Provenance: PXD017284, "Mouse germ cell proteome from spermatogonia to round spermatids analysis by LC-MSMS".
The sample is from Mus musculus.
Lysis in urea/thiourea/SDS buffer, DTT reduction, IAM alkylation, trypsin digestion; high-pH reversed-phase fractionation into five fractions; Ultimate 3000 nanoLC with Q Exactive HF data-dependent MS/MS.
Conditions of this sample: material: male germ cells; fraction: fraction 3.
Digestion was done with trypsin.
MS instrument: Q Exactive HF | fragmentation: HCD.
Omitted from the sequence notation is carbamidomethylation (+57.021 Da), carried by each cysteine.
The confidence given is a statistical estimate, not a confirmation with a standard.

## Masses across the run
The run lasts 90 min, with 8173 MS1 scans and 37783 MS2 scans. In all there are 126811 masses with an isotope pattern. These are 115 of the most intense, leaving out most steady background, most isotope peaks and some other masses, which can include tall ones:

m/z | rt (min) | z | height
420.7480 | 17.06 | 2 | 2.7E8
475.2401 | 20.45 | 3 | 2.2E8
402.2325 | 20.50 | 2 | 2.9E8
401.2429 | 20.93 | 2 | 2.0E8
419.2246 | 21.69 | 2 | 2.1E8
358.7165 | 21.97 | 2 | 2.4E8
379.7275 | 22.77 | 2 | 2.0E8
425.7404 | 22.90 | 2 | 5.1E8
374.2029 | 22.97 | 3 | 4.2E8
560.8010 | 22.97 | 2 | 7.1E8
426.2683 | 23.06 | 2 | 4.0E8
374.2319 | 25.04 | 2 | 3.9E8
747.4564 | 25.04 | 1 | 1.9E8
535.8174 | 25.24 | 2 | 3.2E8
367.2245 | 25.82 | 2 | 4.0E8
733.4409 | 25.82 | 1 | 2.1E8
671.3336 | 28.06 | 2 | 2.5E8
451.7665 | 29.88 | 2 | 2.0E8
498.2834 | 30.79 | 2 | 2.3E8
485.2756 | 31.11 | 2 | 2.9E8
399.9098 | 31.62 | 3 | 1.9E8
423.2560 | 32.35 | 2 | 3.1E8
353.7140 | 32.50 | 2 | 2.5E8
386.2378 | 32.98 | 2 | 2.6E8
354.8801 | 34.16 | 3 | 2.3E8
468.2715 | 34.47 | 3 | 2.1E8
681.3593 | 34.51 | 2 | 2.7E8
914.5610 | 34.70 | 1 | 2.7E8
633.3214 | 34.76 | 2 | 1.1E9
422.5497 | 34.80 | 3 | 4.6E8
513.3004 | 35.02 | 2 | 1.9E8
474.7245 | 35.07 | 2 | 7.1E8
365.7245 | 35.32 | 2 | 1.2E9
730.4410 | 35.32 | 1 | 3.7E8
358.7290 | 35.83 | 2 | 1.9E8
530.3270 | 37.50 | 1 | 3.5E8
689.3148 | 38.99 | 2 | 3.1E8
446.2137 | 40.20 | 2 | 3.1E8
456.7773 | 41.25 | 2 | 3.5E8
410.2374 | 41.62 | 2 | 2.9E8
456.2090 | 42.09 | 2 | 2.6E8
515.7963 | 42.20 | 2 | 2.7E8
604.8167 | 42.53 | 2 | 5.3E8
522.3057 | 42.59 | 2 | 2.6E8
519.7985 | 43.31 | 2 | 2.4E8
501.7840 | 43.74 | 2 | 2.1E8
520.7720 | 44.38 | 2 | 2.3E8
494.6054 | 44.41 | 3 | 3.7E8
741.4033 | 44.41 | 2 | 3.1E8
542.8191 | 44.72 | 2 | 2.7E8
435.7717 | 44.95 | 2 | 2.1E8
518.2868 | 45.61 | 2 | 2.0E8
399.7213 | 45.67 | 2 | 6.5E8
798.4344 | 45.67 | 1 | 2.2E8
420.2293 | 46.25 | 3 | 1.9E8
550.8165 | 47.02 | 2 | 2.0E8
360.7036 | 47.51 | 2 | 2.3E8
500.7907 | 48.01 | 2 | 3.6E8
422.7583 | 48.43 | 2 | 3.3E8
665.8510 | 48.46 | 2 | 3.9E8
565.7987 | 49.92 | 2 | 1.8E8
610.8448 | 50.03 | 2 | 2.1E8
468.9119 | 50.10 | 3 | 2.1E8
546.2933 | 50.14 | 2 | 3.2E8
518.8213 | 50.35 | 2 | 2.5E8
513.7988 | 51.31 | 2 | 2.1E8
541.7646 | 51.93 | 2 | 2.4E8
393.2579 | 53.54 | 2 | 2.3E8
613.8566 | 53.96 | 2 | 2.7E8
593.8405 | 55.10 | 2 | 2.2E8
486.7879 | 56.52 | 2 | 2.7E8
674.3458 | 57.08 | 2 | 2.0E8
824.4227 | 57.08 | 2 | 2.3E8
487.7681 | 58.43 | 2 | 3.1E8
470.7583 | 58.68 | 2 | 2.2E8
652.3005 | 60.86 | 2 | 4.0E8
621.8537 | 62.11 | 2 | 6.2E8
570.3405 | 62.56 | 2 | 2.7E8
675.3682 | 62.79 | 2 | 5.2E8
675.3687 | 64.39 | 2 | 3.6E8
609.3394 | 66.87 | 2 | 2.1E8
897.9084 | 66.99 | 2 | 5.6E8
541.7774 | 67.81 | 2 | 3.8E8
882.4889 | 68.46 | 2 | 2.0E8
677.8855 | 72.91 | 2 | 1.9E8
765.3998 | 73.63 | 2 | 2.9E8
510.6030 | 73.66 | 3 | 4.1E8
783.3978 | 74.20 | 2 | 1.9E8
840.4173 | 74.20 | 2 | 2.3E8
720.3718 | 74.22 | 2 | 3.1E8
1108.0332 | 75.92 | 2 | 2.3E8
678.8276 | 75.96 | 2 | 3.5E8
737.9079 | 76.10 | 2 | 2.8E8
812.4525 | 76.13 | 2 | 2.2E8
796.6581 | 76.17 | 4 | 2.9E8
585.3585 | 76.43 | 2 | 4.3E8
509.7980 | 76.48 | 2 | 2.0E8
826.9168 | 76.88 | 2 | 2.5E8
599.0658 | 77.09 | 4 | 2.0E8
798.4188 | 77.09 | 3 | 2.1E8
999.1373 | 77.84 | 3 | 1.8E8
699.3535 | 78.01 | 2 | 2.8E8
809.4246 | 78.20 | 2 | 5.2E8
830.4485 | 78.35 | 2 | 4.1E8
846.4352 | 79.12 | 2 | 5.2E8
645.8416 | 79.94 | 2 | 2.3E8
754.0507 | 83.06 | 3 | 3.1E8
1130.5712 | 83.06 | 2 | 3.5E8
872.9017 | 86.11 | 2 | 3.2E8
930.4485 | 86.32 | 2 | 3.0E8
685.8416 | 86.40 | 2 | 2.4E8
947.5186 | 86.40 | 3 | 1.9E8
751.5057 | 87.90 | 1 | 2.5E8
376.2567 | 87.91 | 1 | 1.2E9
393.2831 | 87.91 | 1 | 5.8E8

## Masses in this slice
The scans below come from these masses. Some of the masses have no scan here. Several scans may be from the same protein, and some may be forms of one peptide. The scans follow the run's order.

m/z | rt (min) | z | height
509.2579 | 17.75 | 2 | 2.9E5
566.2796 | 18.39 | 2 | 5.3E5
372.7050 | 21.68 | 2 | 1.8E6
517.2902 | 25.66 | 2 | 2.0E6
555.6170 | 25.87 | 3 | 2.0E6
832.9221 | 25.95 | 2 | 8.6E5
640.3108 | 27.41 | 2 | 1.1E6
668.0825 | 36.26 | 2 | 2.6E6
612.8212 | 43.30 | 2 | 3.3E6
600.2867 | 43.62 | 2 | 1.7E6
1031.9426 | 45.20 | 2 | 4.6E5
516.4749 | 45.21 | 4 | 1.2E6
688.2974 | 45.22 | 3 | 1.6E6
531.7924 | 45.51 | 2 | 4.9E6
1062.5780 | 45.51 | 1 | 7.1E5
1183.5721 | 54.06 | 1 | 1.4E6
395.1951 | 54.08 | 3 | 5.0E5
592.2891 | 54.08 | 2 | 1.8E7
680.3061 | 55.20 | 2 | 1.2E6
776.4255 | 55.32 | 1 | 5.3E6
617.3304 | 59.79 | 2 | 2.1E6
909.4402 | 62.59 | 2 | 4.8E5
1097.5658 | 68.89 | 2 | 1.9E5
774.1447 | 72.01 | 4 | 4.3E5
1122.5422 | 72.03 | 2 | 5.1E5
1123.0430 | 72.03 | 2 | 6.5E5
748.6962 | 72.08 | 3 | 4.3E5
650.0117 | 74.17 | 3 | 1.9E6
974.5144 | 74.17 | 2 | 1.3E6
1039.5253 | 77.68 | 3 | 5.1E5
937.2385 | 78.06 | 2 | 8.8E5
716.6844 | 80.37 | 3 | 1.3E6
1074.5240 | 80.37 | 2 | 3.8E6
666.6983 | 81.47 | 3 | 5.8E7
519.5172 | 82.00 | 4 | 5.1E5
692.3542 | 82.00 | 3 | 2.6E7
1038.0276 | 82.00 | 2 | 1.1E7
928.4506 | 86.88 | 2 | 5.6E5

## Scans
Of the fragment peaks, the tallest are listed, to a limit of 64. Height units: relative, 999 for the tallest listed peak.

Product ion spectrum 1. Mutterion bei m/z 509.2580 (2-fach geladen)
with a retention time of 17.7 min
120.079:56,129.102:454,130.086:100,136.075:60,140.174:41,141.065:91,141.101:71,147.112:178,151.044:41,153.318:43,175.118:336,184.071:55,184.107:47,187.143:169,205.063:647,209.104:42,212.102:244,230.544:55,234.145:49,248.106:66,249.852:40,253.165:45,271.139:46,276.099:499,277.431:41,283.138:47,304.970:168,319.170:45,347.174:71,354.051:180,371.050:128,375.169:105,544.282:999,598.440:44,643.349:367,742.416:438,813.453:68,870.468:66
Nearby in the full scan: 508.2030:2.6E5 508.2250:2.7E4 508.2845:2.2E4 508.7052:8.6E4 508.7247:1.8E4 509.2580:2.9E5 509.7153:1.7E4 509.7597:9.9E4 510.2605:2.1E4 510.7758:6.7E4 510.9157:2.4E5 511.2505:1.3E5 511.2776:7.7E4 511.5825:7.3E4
Interpretation: M[Oxidation]GAVVPQGSR
Certainty: confident, 99%
Fragment assignments:
175.118  y1 +R
319.170  y3 +GS
544.282  y5 +PQ
643.349  y6 +V
742.416  y7 +V
813.453  y8 +A
870.468  y9 +G
205.063  b2 +M[Oxidation]G
276.099  b3 +A
375.169  b4 +V
141.065  b2-CH4SO
212.102  b3-CH4SO
248.106  a3
347.174  a4
283.138  int. PQG

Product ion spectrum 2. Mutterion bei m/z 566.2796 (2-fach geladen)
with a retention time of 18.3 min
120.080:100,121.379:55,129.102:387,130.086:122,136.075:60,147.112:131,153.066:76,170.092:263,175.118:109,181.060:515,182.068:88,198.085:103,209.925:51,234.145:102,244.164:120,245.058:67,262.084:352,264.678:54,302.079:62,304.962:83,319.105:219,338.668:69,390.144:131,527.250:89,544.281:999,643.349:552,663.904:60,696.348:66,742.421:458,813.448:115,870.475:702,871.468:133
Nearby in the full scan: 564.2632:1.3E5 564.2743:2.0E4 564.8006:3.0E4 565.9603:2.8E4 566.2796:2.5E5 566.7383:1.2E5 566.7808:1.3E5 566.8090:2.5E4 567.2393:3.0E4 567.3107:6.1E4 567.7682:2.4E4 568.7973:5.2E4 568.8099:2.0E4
Compared with scan 1, the neutral mass is about 114.04 Da heavier. Shared peaks include that scan's y1, y5, y6, y7, y8 and y9. Shifted by that mass: scan 1's b2 to 319.105 (b3 here), b3 to 390.144 (b4 here).
Interpretation: NM[Oxidation]GAVVPQGSR
Certainty: confident, 99%
Fragment assignments:
175.118  y1 +R
544.281  y5
643.349  y6 +V
742.421  y7 +V
813.448  y8 +A
870.475  y9 +G
262.084  b2 +NM[Oxidation]
319.105  b3 +G
390.144  b4 +A
527.250  y5-NH3
198.085  b2-CH4SO
245.058  b2-NH3
302.079  b3-NH3

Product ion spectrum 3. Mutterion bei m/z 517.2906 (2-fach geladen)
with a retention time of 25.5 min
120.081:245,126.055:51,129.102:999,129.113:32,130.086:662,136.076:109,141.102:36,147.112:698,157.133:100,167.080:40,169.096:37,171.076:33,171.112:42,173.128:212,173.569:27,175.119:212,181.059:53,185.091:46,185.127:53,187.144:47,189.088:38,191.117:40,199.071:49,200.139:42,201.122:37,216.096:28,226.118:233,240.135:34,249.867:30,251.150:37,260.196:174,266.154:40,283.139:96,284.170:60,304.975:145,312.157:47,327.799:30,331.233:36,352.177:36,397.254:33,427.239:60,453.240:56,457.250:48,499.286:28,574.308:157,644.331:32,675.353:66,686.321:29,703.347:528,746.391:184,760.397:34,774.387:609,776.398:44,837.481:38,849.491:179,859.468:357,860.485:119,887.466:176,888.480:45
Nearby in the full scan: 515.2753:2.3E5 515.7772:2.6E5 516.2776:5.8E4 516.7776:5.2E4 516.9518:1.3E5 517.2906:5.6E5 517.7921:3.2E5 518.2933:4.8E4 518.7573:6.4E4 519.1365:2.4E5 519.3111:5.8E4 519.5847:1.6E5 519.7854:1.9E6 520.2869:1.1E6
Interpretation: RAQAFEAIK
Certainty: fairly confident, 95%
Fragment assignments:
147.112  y1 +K
260.196  y2 +I
331.233  y3 +A
427.239  b4
574.308  b5 +F
703.347  b6 +E
352.177  b6++
774.387  b7 +A
887.466  b8 +I
129.102  y1-H2O
130.086  y1-NH3
859.468  y8-H2O
686.321  b6-NH3
129.113  a1
675.353  a6
746.391  a7
157.133  int. AI-CO
185.127  int. AI
120.081  F immonium

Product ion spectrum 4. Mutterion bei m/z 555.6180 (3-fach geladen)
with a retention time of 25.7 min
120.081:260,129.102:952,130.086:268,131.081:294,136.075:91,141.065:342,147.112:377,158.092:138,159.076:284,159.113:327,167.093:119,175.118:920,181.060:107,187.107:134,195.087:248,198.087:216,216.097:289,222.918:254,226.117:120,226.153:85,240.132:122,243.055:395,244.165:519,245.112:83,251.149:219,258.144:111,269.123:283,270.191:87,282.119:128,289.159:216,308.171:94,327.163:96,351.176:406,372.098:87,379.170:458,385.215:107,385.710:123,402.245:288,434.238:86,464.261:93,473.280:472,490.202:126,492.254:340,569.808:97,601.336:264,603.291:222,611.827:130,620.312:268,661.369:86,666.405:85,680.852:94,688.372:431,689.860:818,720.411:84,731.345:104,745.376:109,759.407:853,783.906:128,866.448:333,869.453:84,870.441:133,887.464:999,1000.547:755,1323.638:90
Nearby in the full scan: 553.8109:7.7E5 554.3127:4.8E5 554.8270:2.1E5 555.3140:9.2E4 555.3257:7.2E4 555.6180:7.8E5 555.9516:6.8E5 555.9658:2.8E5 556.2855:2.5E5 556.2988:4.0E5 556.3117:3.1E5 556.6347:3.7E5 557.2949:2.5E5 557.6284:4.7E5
Interpretation: ASQPSGHLQASQALNR
Certainty: confident, 99%
Fragment assignments:
175.118  y1 +R
289.159  y2 +N
402.245  y3 +L
473.280  y4 +A
601.336  y5 +Q
688.372  y6 +S
759.407  y7 +A
887.464  y8 +Q
1000.547  y9 +L
689.860  y13++
159.076  b2 +AS
158.092  y1-NH3
385.215  y3-NH3
869.453  y8-H2O
870.441  y8-NH3
680.852  y13-H2O++
745.376  y14-NH3++
141.065  b2-H2O
269.123  b3-H2O
131.081  a2
167.093  int. GH-CO
195.087  int. GH
198.087  int. SQ-H2O
216.097  int. SQ
226.117  int. QP
251.149  int. HL
282.119  int. SGH
308.171  int. GHL
379.170  int. PSGH
492.254  int. PSGHL
620.312  int. PSGHLQ

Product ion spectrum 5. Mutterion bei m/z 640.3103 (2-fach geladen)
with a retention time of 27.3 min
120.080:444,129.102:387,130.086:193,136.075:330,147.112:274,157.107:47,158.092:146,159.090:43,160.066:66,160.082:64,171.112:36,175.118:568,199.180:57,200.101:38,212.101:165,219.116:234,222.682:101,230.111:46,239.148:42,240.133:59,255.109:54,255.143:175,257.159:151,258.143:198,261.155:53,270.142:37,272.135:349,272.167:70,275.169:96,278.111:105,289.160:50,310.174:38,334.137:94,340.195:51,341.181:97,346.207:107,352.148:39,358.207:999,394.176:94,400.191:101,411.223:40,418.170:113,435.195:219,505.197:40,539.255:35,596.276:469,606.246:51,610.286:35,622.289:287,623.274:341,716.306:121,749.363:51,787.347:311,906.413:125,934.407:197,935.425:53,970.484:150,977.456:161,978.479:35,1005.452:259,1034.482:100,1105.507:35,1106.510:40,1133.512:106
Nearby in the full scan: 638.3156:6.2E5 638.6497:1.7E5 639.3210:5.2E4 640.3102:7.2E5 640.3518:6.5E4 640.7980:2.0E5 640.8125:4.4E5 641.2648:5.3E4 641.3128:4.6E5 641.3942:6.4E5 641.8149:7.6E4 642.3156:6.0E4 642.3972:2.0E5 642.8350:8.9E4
Interpretation: RQDMANAFAQK
Certainty: confident, 98%
Fragment assignments:
147.112  y1 +K
275.169  y2 +Q
346.207  y3 +A
400.191  b3 +RQD
716.306  b6 +MAN
787.347  b7 +A
394.176  b7++
934.407  b8 +F
1005.452  b9 +A
1133.512  b10 +Q
129.102  y1-H2O
130.086  y1-NH3
257.159  y2-H2O
258.143  y2-NH3
977.456  y9-H2O
1105.507  y10-H2O
906.413  a8
120.080  F immonium
1106.510  y10-H2O iso1

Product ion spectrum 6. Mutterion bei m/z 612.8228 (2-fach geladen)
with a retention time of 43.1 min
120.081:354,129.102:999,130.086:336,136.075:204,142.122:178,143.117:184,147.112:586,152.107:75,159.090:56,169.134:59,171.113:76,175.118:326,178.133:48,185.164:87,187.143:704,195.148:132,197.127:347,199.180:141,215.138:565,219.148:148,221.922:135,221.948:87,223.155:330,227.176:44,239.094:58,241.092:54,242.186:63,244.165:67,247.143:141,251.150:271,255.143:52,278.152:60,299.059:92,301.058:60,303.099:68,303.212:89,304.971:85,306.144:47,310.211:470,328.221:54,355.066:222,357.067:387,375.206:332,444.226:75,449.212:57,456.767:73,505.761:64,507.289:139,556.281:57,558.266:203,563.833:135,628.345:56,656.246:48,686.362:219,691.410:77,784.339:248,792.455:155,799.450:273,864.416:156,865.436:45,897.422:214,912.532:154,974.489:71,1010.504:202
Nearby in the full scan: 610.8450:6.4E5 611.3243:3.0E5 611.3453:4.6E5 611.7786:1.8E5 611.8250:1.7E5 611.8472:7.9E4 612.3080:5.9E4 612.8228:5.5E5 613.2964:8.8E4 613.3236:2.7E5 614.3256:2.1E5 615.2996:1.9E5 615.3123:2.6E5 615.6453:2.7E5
Interpretation: LTLLKNS[Phospho]PMK
Certainty: confident, 98%
Fragment assignments:
147.112  y1 +K
278.152  y2 +M
375.206  y3 +P
656.246  y5 +NS[Phospho]
784.339  y6 +K
897.422  y7 +L
449.212  y7++
1010.504  y8 +L
505.761  y8++
556.281  y9++ +T
215.138  b2 +LT
328.221  b3 +L
129.102  y1-H2O
130.086  y1-NH3
444.226  y4-H3PO4
558.266  y5-H3PO4
686.362  y6-H3PO4
799.450  y7-H3PO4
912.532  y8-H3PO4
456.767  y8-H3PO4++
507.289  y9-H3PO4++
197.127  b2-H2O
310.211  b3-H2O
187.143  a2
563.833  precursor-H3PO4++
199.180  int. LL-CO
227.176  int. LL
242.186  int. LK

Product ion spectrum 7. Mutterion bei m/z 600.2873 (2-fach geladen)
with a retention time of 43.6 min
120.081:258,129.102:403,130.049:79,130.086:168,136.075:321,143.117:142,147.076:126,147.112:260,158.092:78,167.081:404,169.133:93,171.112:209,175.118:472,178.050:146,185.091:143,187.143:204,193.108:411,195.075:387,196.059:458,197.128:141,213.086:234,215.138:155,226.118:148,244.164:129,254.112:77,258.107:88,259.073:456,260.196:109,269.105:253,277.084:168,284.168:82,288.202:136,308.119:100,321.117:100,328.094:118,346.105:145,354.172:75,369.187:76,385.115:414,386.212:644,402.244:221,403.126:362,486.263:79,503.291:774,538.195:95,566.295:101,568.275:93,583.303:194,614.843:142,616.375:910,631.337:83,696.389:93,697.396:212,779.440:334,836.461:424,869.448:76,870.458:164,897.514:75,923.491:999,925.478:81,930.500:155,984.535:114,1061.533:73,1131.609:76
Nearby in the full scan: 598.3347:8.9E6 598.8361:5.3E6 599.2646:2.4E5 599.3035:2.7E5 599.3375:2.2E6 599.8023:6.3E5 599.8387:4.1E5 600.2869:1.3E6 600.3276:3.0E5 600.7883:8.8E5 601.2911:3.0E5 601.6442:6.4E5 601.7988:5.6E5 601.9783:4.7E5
Interpretation: EM[Oxidation]SGYLTNLR
Certainty: confident, 99%
Fragment assignments:
175.118  y1 +R
288.202  y2 +L
402.244  y3 +N
503.291  y4 +T
616.375  y5 +L
779.440  y6 +Y
836.461  y7 +G
923.491  y8 +S
277.084  b2 +EM[Oxidation]
158.092  y1-NH3
486.263  y4-NH3
213.086  b2-CH4SO
259.073  b2-H2O
346.105  b3-H2O
403.126  b4-H2O
187.143  int. LT-CO
197.128  int. LT-H2O
215.138  int. LT
136.075  Y immonium

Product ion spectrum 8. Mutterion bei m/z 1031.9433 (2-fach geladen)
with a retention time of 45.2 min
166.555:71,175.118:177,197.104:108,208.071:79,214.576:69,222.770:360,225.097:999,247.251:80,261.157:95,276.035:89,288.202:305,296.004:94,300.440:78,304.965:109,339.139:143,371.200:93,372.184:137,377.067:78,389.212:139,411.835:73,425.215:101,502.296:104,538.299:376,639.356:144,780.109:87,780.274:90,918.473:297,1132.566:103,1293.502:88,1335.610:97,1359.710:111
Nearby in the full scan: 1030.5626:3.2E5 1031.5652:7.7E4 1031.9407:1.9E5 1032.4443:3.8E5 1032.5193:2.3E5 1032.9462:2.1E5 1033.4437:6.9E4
Interpretation: SHNCQTSAEMFMHLQNK
Certainty: confident, 99%
Fragment assignments:
261.157  y2 +NK
389.212  y3 +Q
502.296  y4 +L
639.356  y5 +H
1335.610  y11
225.097  b2 +SH
339.139  b3 +N
1293.502  b11
371.200  y3-H2O
372.184  y3-NH3
197.104  a2

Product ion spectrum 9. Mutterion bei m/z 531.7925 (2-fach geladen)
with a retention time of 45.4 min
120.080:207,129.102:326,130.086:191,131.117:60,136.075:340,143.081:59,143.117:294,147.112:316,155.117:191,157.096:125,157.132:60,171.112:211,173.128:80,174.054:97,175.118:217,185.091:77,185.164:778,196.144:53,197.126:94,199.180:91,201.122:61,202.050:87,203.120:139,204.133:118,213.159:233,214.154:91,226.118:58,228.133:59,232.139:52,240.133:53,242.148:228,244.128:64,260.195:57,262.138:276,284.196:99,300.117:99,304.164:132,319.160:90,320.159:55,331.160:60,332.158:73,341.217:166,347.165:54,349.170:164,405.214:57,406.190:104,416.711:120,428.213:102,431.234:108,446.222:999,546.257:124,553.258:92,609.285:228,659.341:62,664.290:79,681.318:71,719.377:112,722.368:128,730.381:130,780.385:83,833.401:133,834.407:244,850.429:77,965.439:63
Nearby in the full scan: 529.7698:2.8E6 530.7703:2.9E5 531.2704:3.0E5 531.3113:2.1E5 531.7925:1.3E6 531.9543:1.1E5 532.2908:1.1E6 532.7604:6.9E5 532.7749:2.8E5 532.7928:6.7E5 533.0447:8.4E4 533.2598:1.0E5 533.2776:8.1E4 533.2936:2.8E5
Interpretation: VLQLYPSN[Deamidated]K
Certainty: confident, 99%
Fragment assignments:
147.112  y1 +K
262.138  y2 +N[Deamidated]
349.170  y3 +S
446.222  y4 +P
609.285  y5 +Y
722.368  y6 +L
850.429  y7 +Q
213.159  b2 +VL
341.217  b3 +Q
129.102  y1-H2O
130.086  y1-NH3
244.128  y2-H2O
331.160  y3-H2O
428.213  y4-H2O
833.401  y7-NH3
416.711  y7-H2O++
185.164  a2
157.096  int. PS-CO
185.091  int. PS
214.154  int. LQ-CO
242.148  int. LQ
300.117  int. PSN[Deamidated]
405.214  int. QLY
136.075  Y immonium

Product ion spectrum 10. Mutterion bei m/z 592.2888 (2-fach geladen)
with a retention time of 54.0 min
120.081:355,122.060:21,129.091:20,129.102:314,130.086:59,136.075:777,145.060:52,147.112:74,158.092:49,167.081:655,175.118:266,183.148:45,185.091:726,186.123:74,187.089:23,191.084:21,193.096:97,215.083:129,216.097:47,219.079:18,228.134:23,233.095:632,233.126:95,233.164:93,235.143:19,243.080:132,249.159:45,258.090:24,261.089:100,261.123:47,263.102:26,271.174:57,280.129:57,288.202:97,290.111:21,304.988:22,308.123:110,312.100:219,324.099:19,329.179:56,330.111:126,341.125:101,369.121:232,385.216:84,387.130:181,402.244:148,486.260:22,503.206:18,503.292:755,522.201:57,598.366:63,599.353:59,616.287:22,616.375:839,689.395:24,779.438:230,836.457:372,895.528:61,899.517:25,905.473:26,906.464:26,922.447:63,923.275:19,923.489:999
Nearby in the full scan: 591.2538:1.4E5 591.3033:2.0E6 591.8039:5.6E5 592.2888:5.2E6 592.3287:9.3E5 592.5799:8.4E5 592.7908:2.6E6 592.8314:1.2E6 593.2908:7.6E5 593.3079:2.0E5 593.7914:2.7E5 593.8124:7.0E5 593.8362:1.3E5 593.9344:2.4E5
Relative to scan 7, this peptide measures about 16.00 Da lighter. Recurring here: scan 7's y1, y2, y3, y4, y5, y6, y7 and y8. Shifted by that mass: that scan's b2 to 261.089.
Interpretation: EMSGYLTNLR
Certainty: confident, 99%
Fragment assignments:
175.118  y1 +R
288.202  y2 +L
402.244  y3 +N
503.292  y4 +T
616.375  y5 +L
779.438  y6 +Y
836.457  y7 +G
923.489  y8 +S
261.089  b2 +EM
158.092  y1-NH3
271.174  y2-NH3
385.216  y3-NH3
486.260  y4-NH3
598.366  y5-H2O
599.353  y5-NH3
905.473  y8-H2O
906.464  y8-NH3
243.080  b2-H2O
330.111  b3-H2O
387.130  b4-H2O
233.095  a2
145.060  int. SG
191.084  int. MS-CO
216.097  int. TN
219.079  int. MS
228.134  int. NL
290.111  int. SGY-H2O
308.123  int. SGY
329.179  int. LTN
136.075  Y immonium

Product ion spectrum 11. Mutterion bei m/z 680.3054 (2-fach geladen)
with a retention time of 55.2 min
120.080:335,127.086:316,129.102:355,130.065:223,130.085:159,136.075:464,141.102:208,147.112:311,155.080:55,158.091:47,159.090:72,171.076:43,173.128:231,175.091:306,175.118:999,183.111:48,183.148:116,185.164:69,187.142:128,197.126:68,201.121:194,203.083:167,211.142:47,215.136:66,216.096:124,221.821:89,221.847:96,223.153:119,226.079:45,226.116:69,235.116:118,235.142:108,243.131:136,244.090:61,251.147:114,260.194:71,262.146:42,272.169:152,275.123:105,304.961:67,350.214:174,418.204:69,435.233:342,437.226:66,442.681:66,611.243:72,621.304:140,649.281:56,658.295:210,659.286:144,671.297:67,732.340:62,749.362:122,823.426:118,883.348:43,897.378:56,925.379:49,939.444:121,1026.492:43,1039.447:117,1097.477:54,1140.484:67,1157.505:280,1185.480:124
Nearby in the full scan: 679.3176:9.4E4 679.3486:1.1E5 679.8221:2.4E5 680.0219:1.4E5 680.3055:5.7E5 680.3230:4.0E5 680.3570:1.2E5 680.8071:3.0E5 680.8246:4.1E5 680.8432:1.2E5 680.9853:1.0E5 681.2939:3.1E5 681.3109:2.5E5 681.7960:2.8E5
Interpretation: AMTGVEQWPYR + a sodium ion in place of a proton (+21.982 Da) (site open)
Certainty: fairly confident, 90%
Fragment assignments:
175.118  y1 +R
435.233  y3 +PY
621.304  y4 +W
749.362  y5 +Q
1157.505  y9
203.083  b2 +AM
611.243  b6
925.379  b8 +QW
1185.480  b10 +PY
158.091  y1-NH3
418.204  y3-NH3
732.340  y5-NH3
883.348  y6-NH3
1039.447  y8-NH3
1140.484  y9-NH3
175.091  a2
897.378  a8
671.297  precursor-H2O++
136.075  Y immonium
159.090  W immonium

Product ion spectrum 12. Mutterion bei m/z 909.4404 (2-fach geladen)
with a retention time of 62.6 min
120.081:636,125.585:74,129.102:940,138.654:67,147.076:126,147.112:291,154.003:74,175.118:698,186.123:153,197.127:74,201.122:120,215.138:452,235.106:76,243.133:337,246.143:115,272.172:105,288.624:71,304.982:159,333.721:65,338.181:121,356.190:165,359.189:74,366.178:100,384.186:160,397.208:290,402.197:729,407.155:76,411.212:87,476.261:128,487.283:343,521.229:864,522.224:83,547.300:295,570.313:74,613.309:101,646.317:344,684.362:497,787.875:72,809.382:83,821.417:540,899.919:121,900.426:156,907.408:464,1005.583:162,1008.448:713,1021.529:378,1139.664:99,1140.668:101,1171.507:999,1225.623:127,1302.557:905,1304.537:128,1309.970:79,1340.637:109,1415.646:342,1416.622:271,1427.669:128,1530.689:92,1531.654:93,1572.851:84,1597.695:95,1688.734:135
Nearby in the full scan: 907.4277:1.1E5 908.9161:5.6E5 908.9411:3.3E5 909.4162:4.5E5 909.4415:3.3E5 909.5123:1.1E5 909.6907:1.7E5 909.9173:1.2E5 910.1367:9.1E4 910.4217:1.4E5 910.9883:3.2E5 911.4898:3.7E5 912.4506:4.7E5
Interpretation: ELFSDGFSIHHAGMLR with an M+1 precursor
Certainty: confident, 99%
Fragment assignments:
175.118  y1 +R
476.261  y4 +GML
547.300  y5 +A
684.362  y6 +H
821.417  y7 +H
1021.529  y9 +SI
1225.623  y11 +GF
613.309  y11++
1340.637  y12 +D
1427.669  y13 +S
787.875  y14++ +F
243.133  b2 +EL
215.138  a2
899.919  precursor-H2O++
900.426  precursor-NH3++
338.181  int. SIH
407.155  int. FSDG
120.081  F immonium

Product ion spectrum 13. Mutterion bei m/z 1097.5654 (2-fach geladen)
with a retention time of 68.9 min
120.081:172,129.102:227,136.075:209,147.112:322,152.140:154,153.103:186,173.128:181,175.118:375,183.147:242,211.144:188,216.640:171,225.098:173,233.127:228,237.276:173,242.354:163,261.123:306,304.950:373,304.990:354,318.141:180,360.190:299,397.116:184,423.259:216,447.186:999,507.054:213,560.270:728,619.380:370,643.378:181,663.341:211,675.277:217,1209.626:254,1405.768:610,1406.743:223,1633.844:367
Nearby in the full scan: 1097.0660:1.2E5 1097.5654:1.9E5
Interpretation: IPYGEPMPVGFEEKPVYIK with an M+1 precursor
Certainty: fairly confident, 90%
Fragment assignments:
147.112  y1 +K
423.259  y3 +YI
619.380  y5 +PV
1405.768  y12
211.144  b2 +IP
560.270  b5 +YGE
129.102  y1-H2O
183.147  a2
360.190  int. PVY
447.186  int. PYGE
675.277  int. PYGEPM
120.081  F immonium
136.075  Y immonium

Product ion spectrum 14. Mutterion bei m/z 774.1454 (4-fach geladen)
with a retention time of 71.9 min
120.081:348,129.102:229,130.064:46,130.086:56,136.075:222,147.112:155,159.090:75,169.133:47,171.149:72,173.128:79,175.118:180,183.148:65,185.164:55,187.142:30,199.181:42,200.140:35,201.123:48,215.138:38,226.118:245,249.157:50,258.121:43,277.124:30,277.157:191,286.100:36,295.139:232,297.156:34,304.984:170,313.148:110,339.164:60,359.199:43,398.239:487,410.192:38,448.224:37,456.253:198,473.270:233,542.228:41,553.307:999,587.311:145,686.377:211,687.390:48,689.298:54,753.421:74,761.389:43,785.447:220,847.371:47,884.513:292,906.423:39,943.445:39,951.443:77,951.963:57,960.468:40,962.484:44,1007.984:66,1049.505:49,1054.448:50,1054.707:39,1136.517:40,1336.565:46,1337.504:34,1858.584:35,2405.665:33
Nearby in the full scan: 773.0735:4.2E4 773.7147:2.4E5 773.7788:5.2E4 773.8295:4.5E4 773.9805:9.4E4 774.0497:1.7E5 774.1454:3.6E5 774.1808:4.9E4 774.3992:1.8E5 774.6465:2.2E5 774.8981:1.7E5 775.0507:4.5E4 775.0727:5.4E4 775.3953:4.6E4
Interpretation: AWLHNSETDQENIHLLLTPQSLPPPSR
Certainty: fairly confident, 90%
Fragment assignments:
175.118  y1 +R
359.199  y3 +PS
456.253  y4 +P
553.307  y5 +P
277.157  y5++
753.421  y7 +SL
258.121  b2 +AW
1054.448  b9
951.443  b16++
1007.984  b17++ +L
1049.505  b18-H2O++
295.139  int. PQS-H2O
313.148  int. PQS
159.090  W immonium

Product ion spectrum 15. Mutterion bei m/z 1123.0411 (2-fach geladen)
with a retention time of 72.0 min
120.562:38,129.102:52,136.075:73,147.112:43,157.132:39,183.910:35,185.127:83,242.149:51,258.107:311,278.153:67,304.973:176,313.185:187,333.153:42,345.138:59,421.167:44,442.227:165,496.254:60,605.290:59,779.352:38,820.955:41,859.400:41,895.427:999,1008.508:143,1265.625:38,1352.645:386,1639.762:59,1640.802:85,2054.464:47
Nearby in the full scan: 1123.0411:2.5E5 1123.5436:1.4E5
Interpretation: ALQEYSSISEQLPSTNFAMK with an M+1 precursor
Certainty: confident, 99%
Fragment assignments:
147.112  y1 +K
278.153  y2 +M
496.254  y4 +FA
895.427  y8
1008.508  y9 +L
1265.625  y11 +EQ
1352.645  y12 +S
1639.762  y15 +SSI
185.127  b2 +AL
313.185  b3 +Q
442.227  b4 +E
605.290  b5 +Y
779.352  b7 +SS
129.102  y1-H2O
157.132  a2
242.149  int. LQ
258.107  int. QE
333.153  int. NFA
345.138  int. SEQ
421.167  int. QEY
136.075  Y immonium

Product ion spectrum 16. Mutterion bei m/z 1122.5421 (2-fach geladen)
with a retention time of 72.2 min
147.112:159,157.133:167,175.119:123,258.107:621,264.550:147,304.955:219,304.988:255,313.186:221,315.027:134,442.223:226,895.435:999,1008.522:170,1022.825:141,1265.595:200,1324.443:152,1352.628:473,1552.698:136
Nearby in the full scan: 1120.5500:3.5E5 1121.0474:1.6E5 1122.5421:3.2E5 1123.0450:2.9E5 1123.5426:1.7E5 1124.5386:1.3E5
Interpretation: ALQEYSSISEQLPSTNFAMK
Certainty: fairly confident, 90%
Fragment assignments:
147.112  y1 +K
895.435  y8
1008.522  y9 +L
1265.595  y11 +EQ
1352.628  y12 +S
313.186  b3 +ALQ
442.223  b4 +E
157.133  a2
258.107  int. QE

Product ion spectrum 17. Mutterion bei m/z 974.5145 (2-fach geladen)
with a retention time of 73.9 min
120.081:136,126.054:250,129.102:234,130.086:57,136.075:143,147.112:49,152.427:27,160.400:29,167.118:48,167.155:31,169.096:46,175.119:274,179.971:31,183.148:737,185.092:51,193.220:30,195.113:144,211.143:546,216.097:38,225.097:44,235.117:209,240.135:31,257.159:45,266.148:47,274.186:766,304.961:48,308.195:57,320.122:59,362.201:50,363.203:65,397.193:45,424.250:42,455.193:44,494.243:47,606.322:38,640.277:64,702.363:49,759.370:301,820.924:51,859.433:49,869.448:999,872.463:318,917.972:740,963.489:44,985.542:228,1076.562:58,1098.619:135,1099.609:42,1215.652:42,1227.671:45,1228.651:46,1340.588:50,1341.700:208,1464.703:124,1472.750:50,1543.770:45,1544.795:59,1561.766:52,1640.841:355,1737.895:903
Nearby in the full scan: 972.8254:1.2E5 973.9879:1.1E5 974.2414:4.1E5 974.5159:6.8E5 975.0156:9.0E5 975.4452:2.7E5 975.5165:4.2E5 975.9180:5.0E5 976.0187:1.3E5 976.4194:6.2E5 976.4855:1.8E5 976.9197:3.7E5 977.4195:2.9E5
Interpretation: IPPPAMNEIILGANQDVR
Certainty: confident, 99%
Fragment assignments:
175.119  y1 +R
274.186  y2 +V
702.363  y6
759.370  y7 +G
872.463  y8 +L
985.542  y9 +I
1098.619  y10 +I
1227.671  y11 +E
1341.700  y12 +N
1472.750  y13 +M
1543.770  y14 +A
1640.841  y15 +P
820.924  y15++
1737.895  y16 +P
869.448  y16++
917.972  y17++ +P
211.143  b2 +IP
308.195  b3 +P
963.489  b9
1076.562  b10 +I
257.159  y2-NH3
183.148  a2
167.118  int. PP-CO
169.096  int. PA
195.113  int. PP
266.148  int. PPA
363.203  int. PPPA
494.243  int. PPPAM
640.277  int. PPAMNE

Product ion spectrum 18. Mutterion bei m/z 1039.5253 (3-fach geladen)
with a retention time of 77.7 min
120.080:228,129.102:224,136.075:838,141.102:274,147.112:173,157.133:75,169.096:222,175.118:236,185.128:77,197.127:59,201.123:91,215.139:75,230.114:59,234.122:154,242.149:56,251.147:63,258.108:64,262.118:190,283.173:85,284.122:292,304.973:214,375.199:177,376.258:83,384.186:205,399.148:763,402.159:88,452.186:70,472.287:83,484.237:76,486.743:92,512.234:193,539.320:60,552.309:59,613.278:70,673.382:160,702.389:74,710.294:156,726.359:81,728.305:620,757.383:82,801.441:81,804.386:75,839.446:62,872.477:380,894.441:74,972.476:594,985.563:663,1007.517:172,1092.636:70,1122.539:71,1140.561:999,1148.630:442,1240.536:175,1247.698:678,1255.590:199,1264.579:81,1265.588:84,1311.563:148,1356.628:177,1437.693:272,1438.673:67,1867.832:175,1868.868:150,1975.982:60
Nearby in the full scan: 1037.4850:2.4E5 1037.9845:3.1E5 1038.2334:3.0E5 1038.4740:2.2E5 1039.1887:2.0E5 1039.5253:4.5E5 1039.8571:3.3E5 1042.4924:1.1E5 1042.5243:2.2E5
Interpretation: not identified

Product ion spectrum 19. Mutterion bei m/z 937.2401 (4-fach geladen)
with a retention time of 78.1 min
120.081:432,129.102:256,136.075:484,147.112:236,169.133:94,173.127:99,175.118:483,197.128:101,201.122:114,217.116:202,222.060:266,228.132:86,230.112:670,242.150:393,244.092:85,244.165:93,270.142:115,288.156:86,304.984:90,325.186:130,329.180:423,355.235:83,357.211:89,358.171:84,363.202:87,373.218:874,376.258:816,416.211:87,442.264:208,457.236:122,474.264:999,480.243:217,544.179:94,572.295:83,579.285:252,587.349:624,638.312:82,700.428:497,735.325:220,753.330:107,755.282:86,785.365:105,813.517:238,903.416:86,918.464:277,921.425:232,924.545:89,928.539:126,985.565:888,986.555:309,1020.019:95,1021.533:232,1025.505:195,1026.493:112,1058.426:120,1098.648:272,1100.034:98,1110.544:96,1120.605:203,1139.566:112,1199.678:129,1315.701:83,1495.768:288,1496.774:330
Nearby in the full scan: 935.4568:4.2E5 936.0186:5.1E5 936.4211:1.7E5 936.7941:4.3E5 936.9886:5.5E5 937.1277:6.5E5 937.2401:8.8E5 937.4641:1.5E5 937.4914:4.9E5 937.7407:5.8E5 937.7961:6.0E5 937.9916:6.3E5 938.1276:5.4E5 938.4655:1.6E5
Interpretation: TQVILQLQPVQQGIYEAGSENSAAVVAVETHSIHK with an M+1 precursor
Certainty: fairly confident, 90%
Fragment assignments:
147.112  y1 +K
1021.533  y9
1120.605  y10 +V
918.464  y18++
1100.034  y21++ +YEA
230.112  b2 +TQ
329.180  b3 +V
442.264  b4 +I
924.545  b8
129.102  y1-H2O
136.075  Y immonium

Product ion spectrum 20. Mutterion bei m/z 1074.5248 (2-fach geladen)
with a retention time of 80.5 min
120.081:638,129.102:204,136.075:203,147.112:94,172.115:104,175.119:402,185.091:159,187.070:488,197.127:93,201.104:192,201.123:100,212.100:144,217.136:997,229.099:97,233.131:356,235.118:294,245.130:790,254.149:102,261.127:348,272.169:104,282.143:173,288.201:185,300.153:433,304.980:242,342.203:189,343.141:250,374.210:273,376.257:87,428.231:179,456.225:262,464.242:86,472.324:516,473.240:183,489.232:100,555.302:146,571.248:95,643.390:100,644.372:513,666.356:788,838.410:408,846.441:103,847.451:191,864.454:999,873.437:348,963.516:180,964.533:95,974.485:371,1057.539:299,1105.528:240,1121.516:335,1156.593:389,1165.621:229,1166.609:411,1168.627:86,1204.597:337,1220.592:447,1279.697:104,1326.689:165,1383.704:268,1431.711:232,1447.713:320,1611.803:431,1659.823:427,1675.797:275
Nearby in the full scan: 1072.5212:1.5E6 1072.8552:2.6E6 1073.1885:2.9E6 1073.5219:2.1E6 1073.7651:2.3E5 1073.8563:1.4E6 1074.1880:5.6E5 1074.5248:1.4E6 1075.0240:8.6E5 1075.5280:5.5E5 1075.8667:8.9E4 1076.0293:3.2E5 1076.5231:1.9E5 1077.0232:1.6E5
Interpretation: MLLDPM[Oxidation]GGIVMTNDGN[Deamidated]AILR
Certainty: fairly confident, 95%
Fragment assignments:
175.119  y1 +R
288.201  y2 +L
472.324  y4 +AI
644.372  y6 +GN[Deamidated]
873.437  y8 +ND
974.485  y9 +T
1105.528  y10 +M
1204.597  y11 +V
1431.711  y14 +GGI
1675.797  y16 +PM[Oxidation]
838.410  y16++
245.130  b2 +ML
473.240  b4 +LD
1611.803  y16-CH4SO
217.136  a2
300.153  int. N[Deamidated]AI
342.203  int. LLD

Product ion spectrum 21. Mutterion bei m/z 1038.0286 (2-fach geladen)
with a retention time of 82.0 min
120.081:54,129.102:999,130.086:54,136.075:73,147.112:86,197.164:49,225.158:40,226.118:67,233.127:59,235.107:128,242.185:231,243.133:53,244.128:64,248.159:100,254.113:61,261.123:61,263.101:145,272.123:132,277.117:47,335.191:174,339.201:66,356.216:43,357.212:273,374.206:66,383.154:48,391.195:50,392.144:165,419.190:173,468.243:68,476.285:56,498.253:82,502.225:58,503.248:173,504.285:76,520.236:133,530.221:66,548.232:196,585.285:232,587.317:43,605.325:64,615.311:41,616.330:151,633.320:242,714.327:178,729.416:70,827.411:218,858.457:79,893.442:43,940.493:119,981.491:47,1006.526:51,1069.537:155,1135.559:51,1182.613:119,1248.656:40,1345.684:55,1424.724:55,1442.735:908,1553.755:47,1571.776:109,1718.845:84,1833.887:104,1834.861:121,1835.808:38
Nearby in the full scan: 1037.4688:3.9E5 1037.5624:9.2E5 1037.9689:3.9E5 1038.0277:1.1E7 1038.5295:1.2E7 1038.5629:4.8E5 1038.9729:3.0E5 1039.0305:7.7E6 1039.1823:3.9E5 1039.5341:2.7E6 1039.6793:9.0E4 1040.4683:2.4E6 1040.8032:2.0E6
Interpretation: LKDFEPYLEILESYSTK
Certainty: confident, 99%
Fragment assignments:
147.112  y1 +K
248.159  y2 +T
335.191  y3 +S
498.253  y4 +Y
585.285  y5 +S
714.327  y6 +E
827.411  y7 +L
940.493  y8 +I
1069.537  y9 +E
1182.613  y10 +L
1345.684  y11 +Y
1442.735  y12 +P
1571.776  y13 +E
1718.845  y14 +F
981.491  y16++ +KD
242.185  b2 +LK
357.212  b3 +D
633.320  b5 +FE
893.442  b7 +PY
1006.526  b8 +L
1135.559  b9 +E
1248.656  b10 +I
129.102  y1-H2O
130.086  y1-NH3
1424.724  y12-H2O
1553.755  y13-H2O
225.158  b2-NH3
339.201  b3-H2O
615.311  b5-H2O
605.325  a5
233.127  int. PY-CO
235.107  int. DF-CO
243.133  int. LE
244.128  int. KD
261.123  int. PY
263.101  int. DF
277.117  int. FE
356.216  int. LEI
374.206  int. PYL
391.195  int. KDF
392.144  int. DFE
503.248  int. EPYL
520.236  int. KDFE
616.330  int. PYLEI
729.416  int. PYLEIL
120.081  F immonium
136.075  Y immonium

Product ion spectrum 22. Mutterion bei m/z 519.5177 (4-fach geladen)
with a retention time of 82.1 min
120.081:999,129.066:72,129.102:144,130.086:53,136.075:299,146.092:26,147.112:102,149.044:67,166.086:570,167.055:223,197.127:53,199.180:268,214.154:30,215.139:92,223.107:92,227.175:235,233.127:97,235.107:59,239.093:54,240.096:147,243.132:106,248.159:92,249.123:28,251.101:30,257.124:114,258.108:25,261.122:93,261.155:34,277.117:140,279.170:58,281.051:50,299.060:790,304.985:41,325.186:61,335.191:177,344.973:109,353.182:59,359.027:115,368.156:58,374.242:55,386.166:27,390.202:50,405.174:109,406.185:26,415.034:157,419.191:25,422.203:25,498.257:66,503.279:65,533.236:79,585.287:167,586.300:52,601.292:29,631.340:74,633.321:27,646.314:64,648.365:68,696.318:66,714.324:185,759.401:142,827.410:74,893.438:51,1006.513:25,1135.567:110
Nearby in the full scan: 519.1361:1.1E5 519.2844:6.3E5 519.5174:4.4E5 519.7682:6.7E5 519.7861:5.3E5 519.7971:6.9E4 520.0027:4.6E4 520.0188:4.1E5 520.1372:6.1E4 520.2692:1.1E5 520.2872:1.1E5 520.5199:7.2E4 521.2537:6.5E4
The same neutral mass as scan 21, in a different charge state and at about the same time. Shared peaks include that scan's b9, y1, y2, y3, y4, y5, y6 and y7.
Interpretation: LKDFEPYLEILESYSTK
Certainty: confident, 99%
Fragment assignments:
147.112  y1 +K
248.159  y2 +T
335.191  y3 +S
498.257  y4 +Y
585.287  y5 +S
714.324  y6 +E
827.410  y7 +L
633.321  b5
893.438  b7 +PY
1006.513  b8 +L
1135.567  b9 +E
129.102  y1-H2O
130.086  y1-NH3
696.318  y6-H2O
120.081  F immonium
136.075  Y immonium

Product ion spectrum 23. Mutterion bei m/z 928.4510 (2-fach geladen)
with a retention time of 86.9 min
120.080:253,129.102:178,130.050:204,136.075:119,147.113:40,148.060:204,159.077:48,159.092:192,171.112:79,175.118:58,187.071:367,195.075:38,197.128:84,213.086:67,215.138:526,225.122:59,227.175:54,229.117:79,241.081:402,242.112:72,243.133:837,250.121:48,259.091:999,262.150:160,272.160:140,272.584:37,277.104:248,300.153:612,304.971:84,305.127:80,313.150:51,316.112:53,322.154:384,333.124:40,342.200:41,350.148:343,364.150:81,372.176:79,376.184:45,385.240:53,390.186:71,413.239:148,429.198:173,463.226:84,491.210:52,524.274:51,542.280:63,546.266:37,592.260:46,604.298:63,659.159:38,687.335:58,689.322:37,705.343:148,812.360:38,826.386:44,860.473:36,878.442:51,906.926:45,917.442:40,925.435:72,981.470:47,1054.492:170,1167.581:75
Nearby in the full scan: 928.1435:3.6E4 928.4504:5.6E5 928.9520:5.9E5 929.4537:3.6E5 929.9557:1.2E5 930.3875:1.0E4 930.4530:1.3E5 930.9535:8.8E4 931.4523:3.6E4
Interpretation: WYITDFVELLGELEE
Certainty: confident, 99%
Fragment assignments:
148.060  y1 +E
277.104  y2 +E
390.186  y3 +L
689.322  y6 +LGE
350.148  b2 +WY
463.226  b3 +I
826.386  b6 +TDF
925.435  b7 +V
1054.492  b8 +E
1167.581  b9 +L
130.050  y1-H2O
259.091  y2-H2O
372.176  y3-H2O
546.266  b4-H2O
322.154  a2
300.153  int. LGE
342.200  int. VEL
364.150  int. TDF
376.184  int. FVE
413.239  int. ELLG
429.198  int. GELE
491.210  int. DFVE
120.080  F immonium
136.075  Y immonium
159.092  W immonium

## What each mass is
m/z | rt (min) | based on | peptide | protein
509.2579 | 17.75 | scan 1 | M[Oxidation]GAVVPQGSR | Cstf2
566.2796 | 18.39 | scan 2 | NM[Oxidation]GAVVPQGSR | Cstf2
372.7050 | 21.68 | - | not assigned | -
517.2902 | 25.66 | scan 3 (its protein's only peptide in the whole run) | RAQAFEAIK | Mrpl57 (rests on one peptide)
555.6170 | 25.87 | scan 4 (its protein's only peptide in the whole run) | ASQPSGHLQASQALNR | Top3a (rests on one peptide)
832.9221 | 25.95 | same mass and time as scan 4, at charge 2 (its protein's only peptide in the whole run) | ASQPSGHLQASQALNR | Top3a (rests on one peptide)
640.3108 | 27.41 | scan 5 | RQDMANAFAQK | a variant or close relative of Elmo2
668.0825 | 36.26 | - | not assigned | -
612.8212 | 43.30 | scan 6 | LTLLKNS[Phospho]PMK | Rfc1
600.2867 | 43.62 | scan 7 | EM[Oxidation]SGYLTNLR | Fthl17e
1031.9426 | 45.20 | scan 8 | SHNCQTSAEMFMHLQNK | Fthl17e
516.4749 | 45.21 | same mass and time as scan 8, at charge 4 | SHNCQTSAEMFMHLQNK | Fthl17e
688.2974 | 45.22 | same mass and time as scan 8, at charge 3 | SHNCQTSAEMFMHLQNK | Fthl17e
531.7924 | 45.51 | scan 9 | VLQLYPSN[Deamidated]K | Fkbp4
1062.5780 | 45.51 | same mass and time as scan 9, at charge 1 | VLQLYPSN[Deamidated]K | Fkbp4
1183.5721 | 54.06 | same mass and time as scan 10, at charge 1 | EMSGYLTNLR | Fthl17e
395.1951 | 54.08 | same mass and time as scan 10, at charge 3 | EMSGYLTNLR | Fthl17e
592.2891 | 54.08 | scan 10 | EMSGYLTNLR | Fthl17e
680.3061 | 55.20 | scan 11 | AMTGVEQWPYR with a sodium ion in place of a proton (+21.982 Da) (unlocalised) | Cct3
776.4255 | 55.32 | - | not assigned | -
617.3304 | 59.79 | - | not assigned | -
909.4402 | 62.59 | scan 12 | ELFSDGFSIHHAGMLR with an M+1 precursor | Ascc3
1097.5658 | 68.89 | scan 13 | IPYGEPMPVGFEEKPVYIK with an M+1 precursor | Ascc3
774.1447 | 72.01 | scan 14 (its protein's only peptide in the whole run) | AWLHNSETDQENIHLLLTPQSLPPPSR | M1ap (rests on one peptide)
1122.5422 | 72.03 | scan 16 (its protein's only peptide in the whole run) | ALQEYSSISEQLPSTNFAMK | Uncharacterized protein C8orf76 homolog (Q9D2X8) (rests on one peptide)
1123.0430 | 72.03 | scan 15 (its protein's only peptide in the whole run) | ALQEYSSISEQLPSTNFAMK with an M+1 precursor | Uncharacterized protein C8orf76 homolog (Q9D2X8) (rests on one peptide)
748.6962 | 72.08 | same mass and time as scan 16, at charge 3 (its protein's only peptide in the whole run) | ALQEYSSISEQLPSTNFAMK | Uncharacterized protein C8orf76 homolog (Q9D2X8) (rests on one peptide)
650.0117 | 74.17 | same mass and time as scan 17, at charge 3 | IPPPAMNEIILGANQDVR | Rfc1
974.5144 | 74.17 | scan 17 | IPPPAMNEIILGANQDVR | Rfc1
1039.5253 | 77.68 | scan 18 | not assigned | -
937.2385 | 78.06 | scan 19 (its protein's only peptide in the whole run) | TQVILQLQPVQQGIYEAGSENSAAVVAVETHSIHK with an M+1 precursor | Gmeb1 (rests on one peptide)
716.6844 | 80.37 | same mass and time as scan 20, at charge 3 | MLLDPM[Oxidation]GGIVMTNDGN[Deamidated]AILR | Cct3
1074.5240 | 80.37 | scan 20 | MLLDPM[Oxidation]GGIVMTNDGN[Deamidated]AILR | Cct3
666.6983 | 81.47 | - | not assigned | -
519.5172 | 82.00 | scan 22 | LKDFEPYLEILESYSTK | Sgpl1
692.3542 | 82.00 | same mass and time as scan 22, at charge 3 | LKDFEPYLEILESYSTK | Sgpl1
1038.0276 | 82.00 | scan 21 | LKDFEPYLEILESYSTK | Sgpl1
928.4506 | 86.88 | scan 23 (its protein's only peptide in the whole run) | WYITDFVELLGELEE | Psph (rests on one peptide)

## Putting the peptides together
- Scans 1 and 2: 2 peptides of Cleavage stimulation factor subunit 2 (Cstf2, Q8BIQ5). These scans cover residues 492-502 of its 580 residues.
- Scans 6 and 17: 2 peptides of Replication factor C subunit 1 (Rfc1, P35601). These scans cover residues 529-538 and 779-796 of its 1131 residues.
- Scans 7, 8 and 10: 2 peptides of Ferritin heavy polypeptide-like 17E (Fthl17e, Q99MX2). These scans cover residues 59-75 and 147-156 of its 176 residues.
- Scans 11 and 20: 2 peptides of T-complex protein 1 subunit gamma (Cct3, P80318). These scans cover residues 49-68 and 428-438 of its 545 residues.
- Scans 12 and 13: 2 peptides of Activating signal cointegrator 1 complex subunit 3 (Ascc3, E9PZJ8). These scans cover residues 444-462 and 774-789 of its 2198 residues.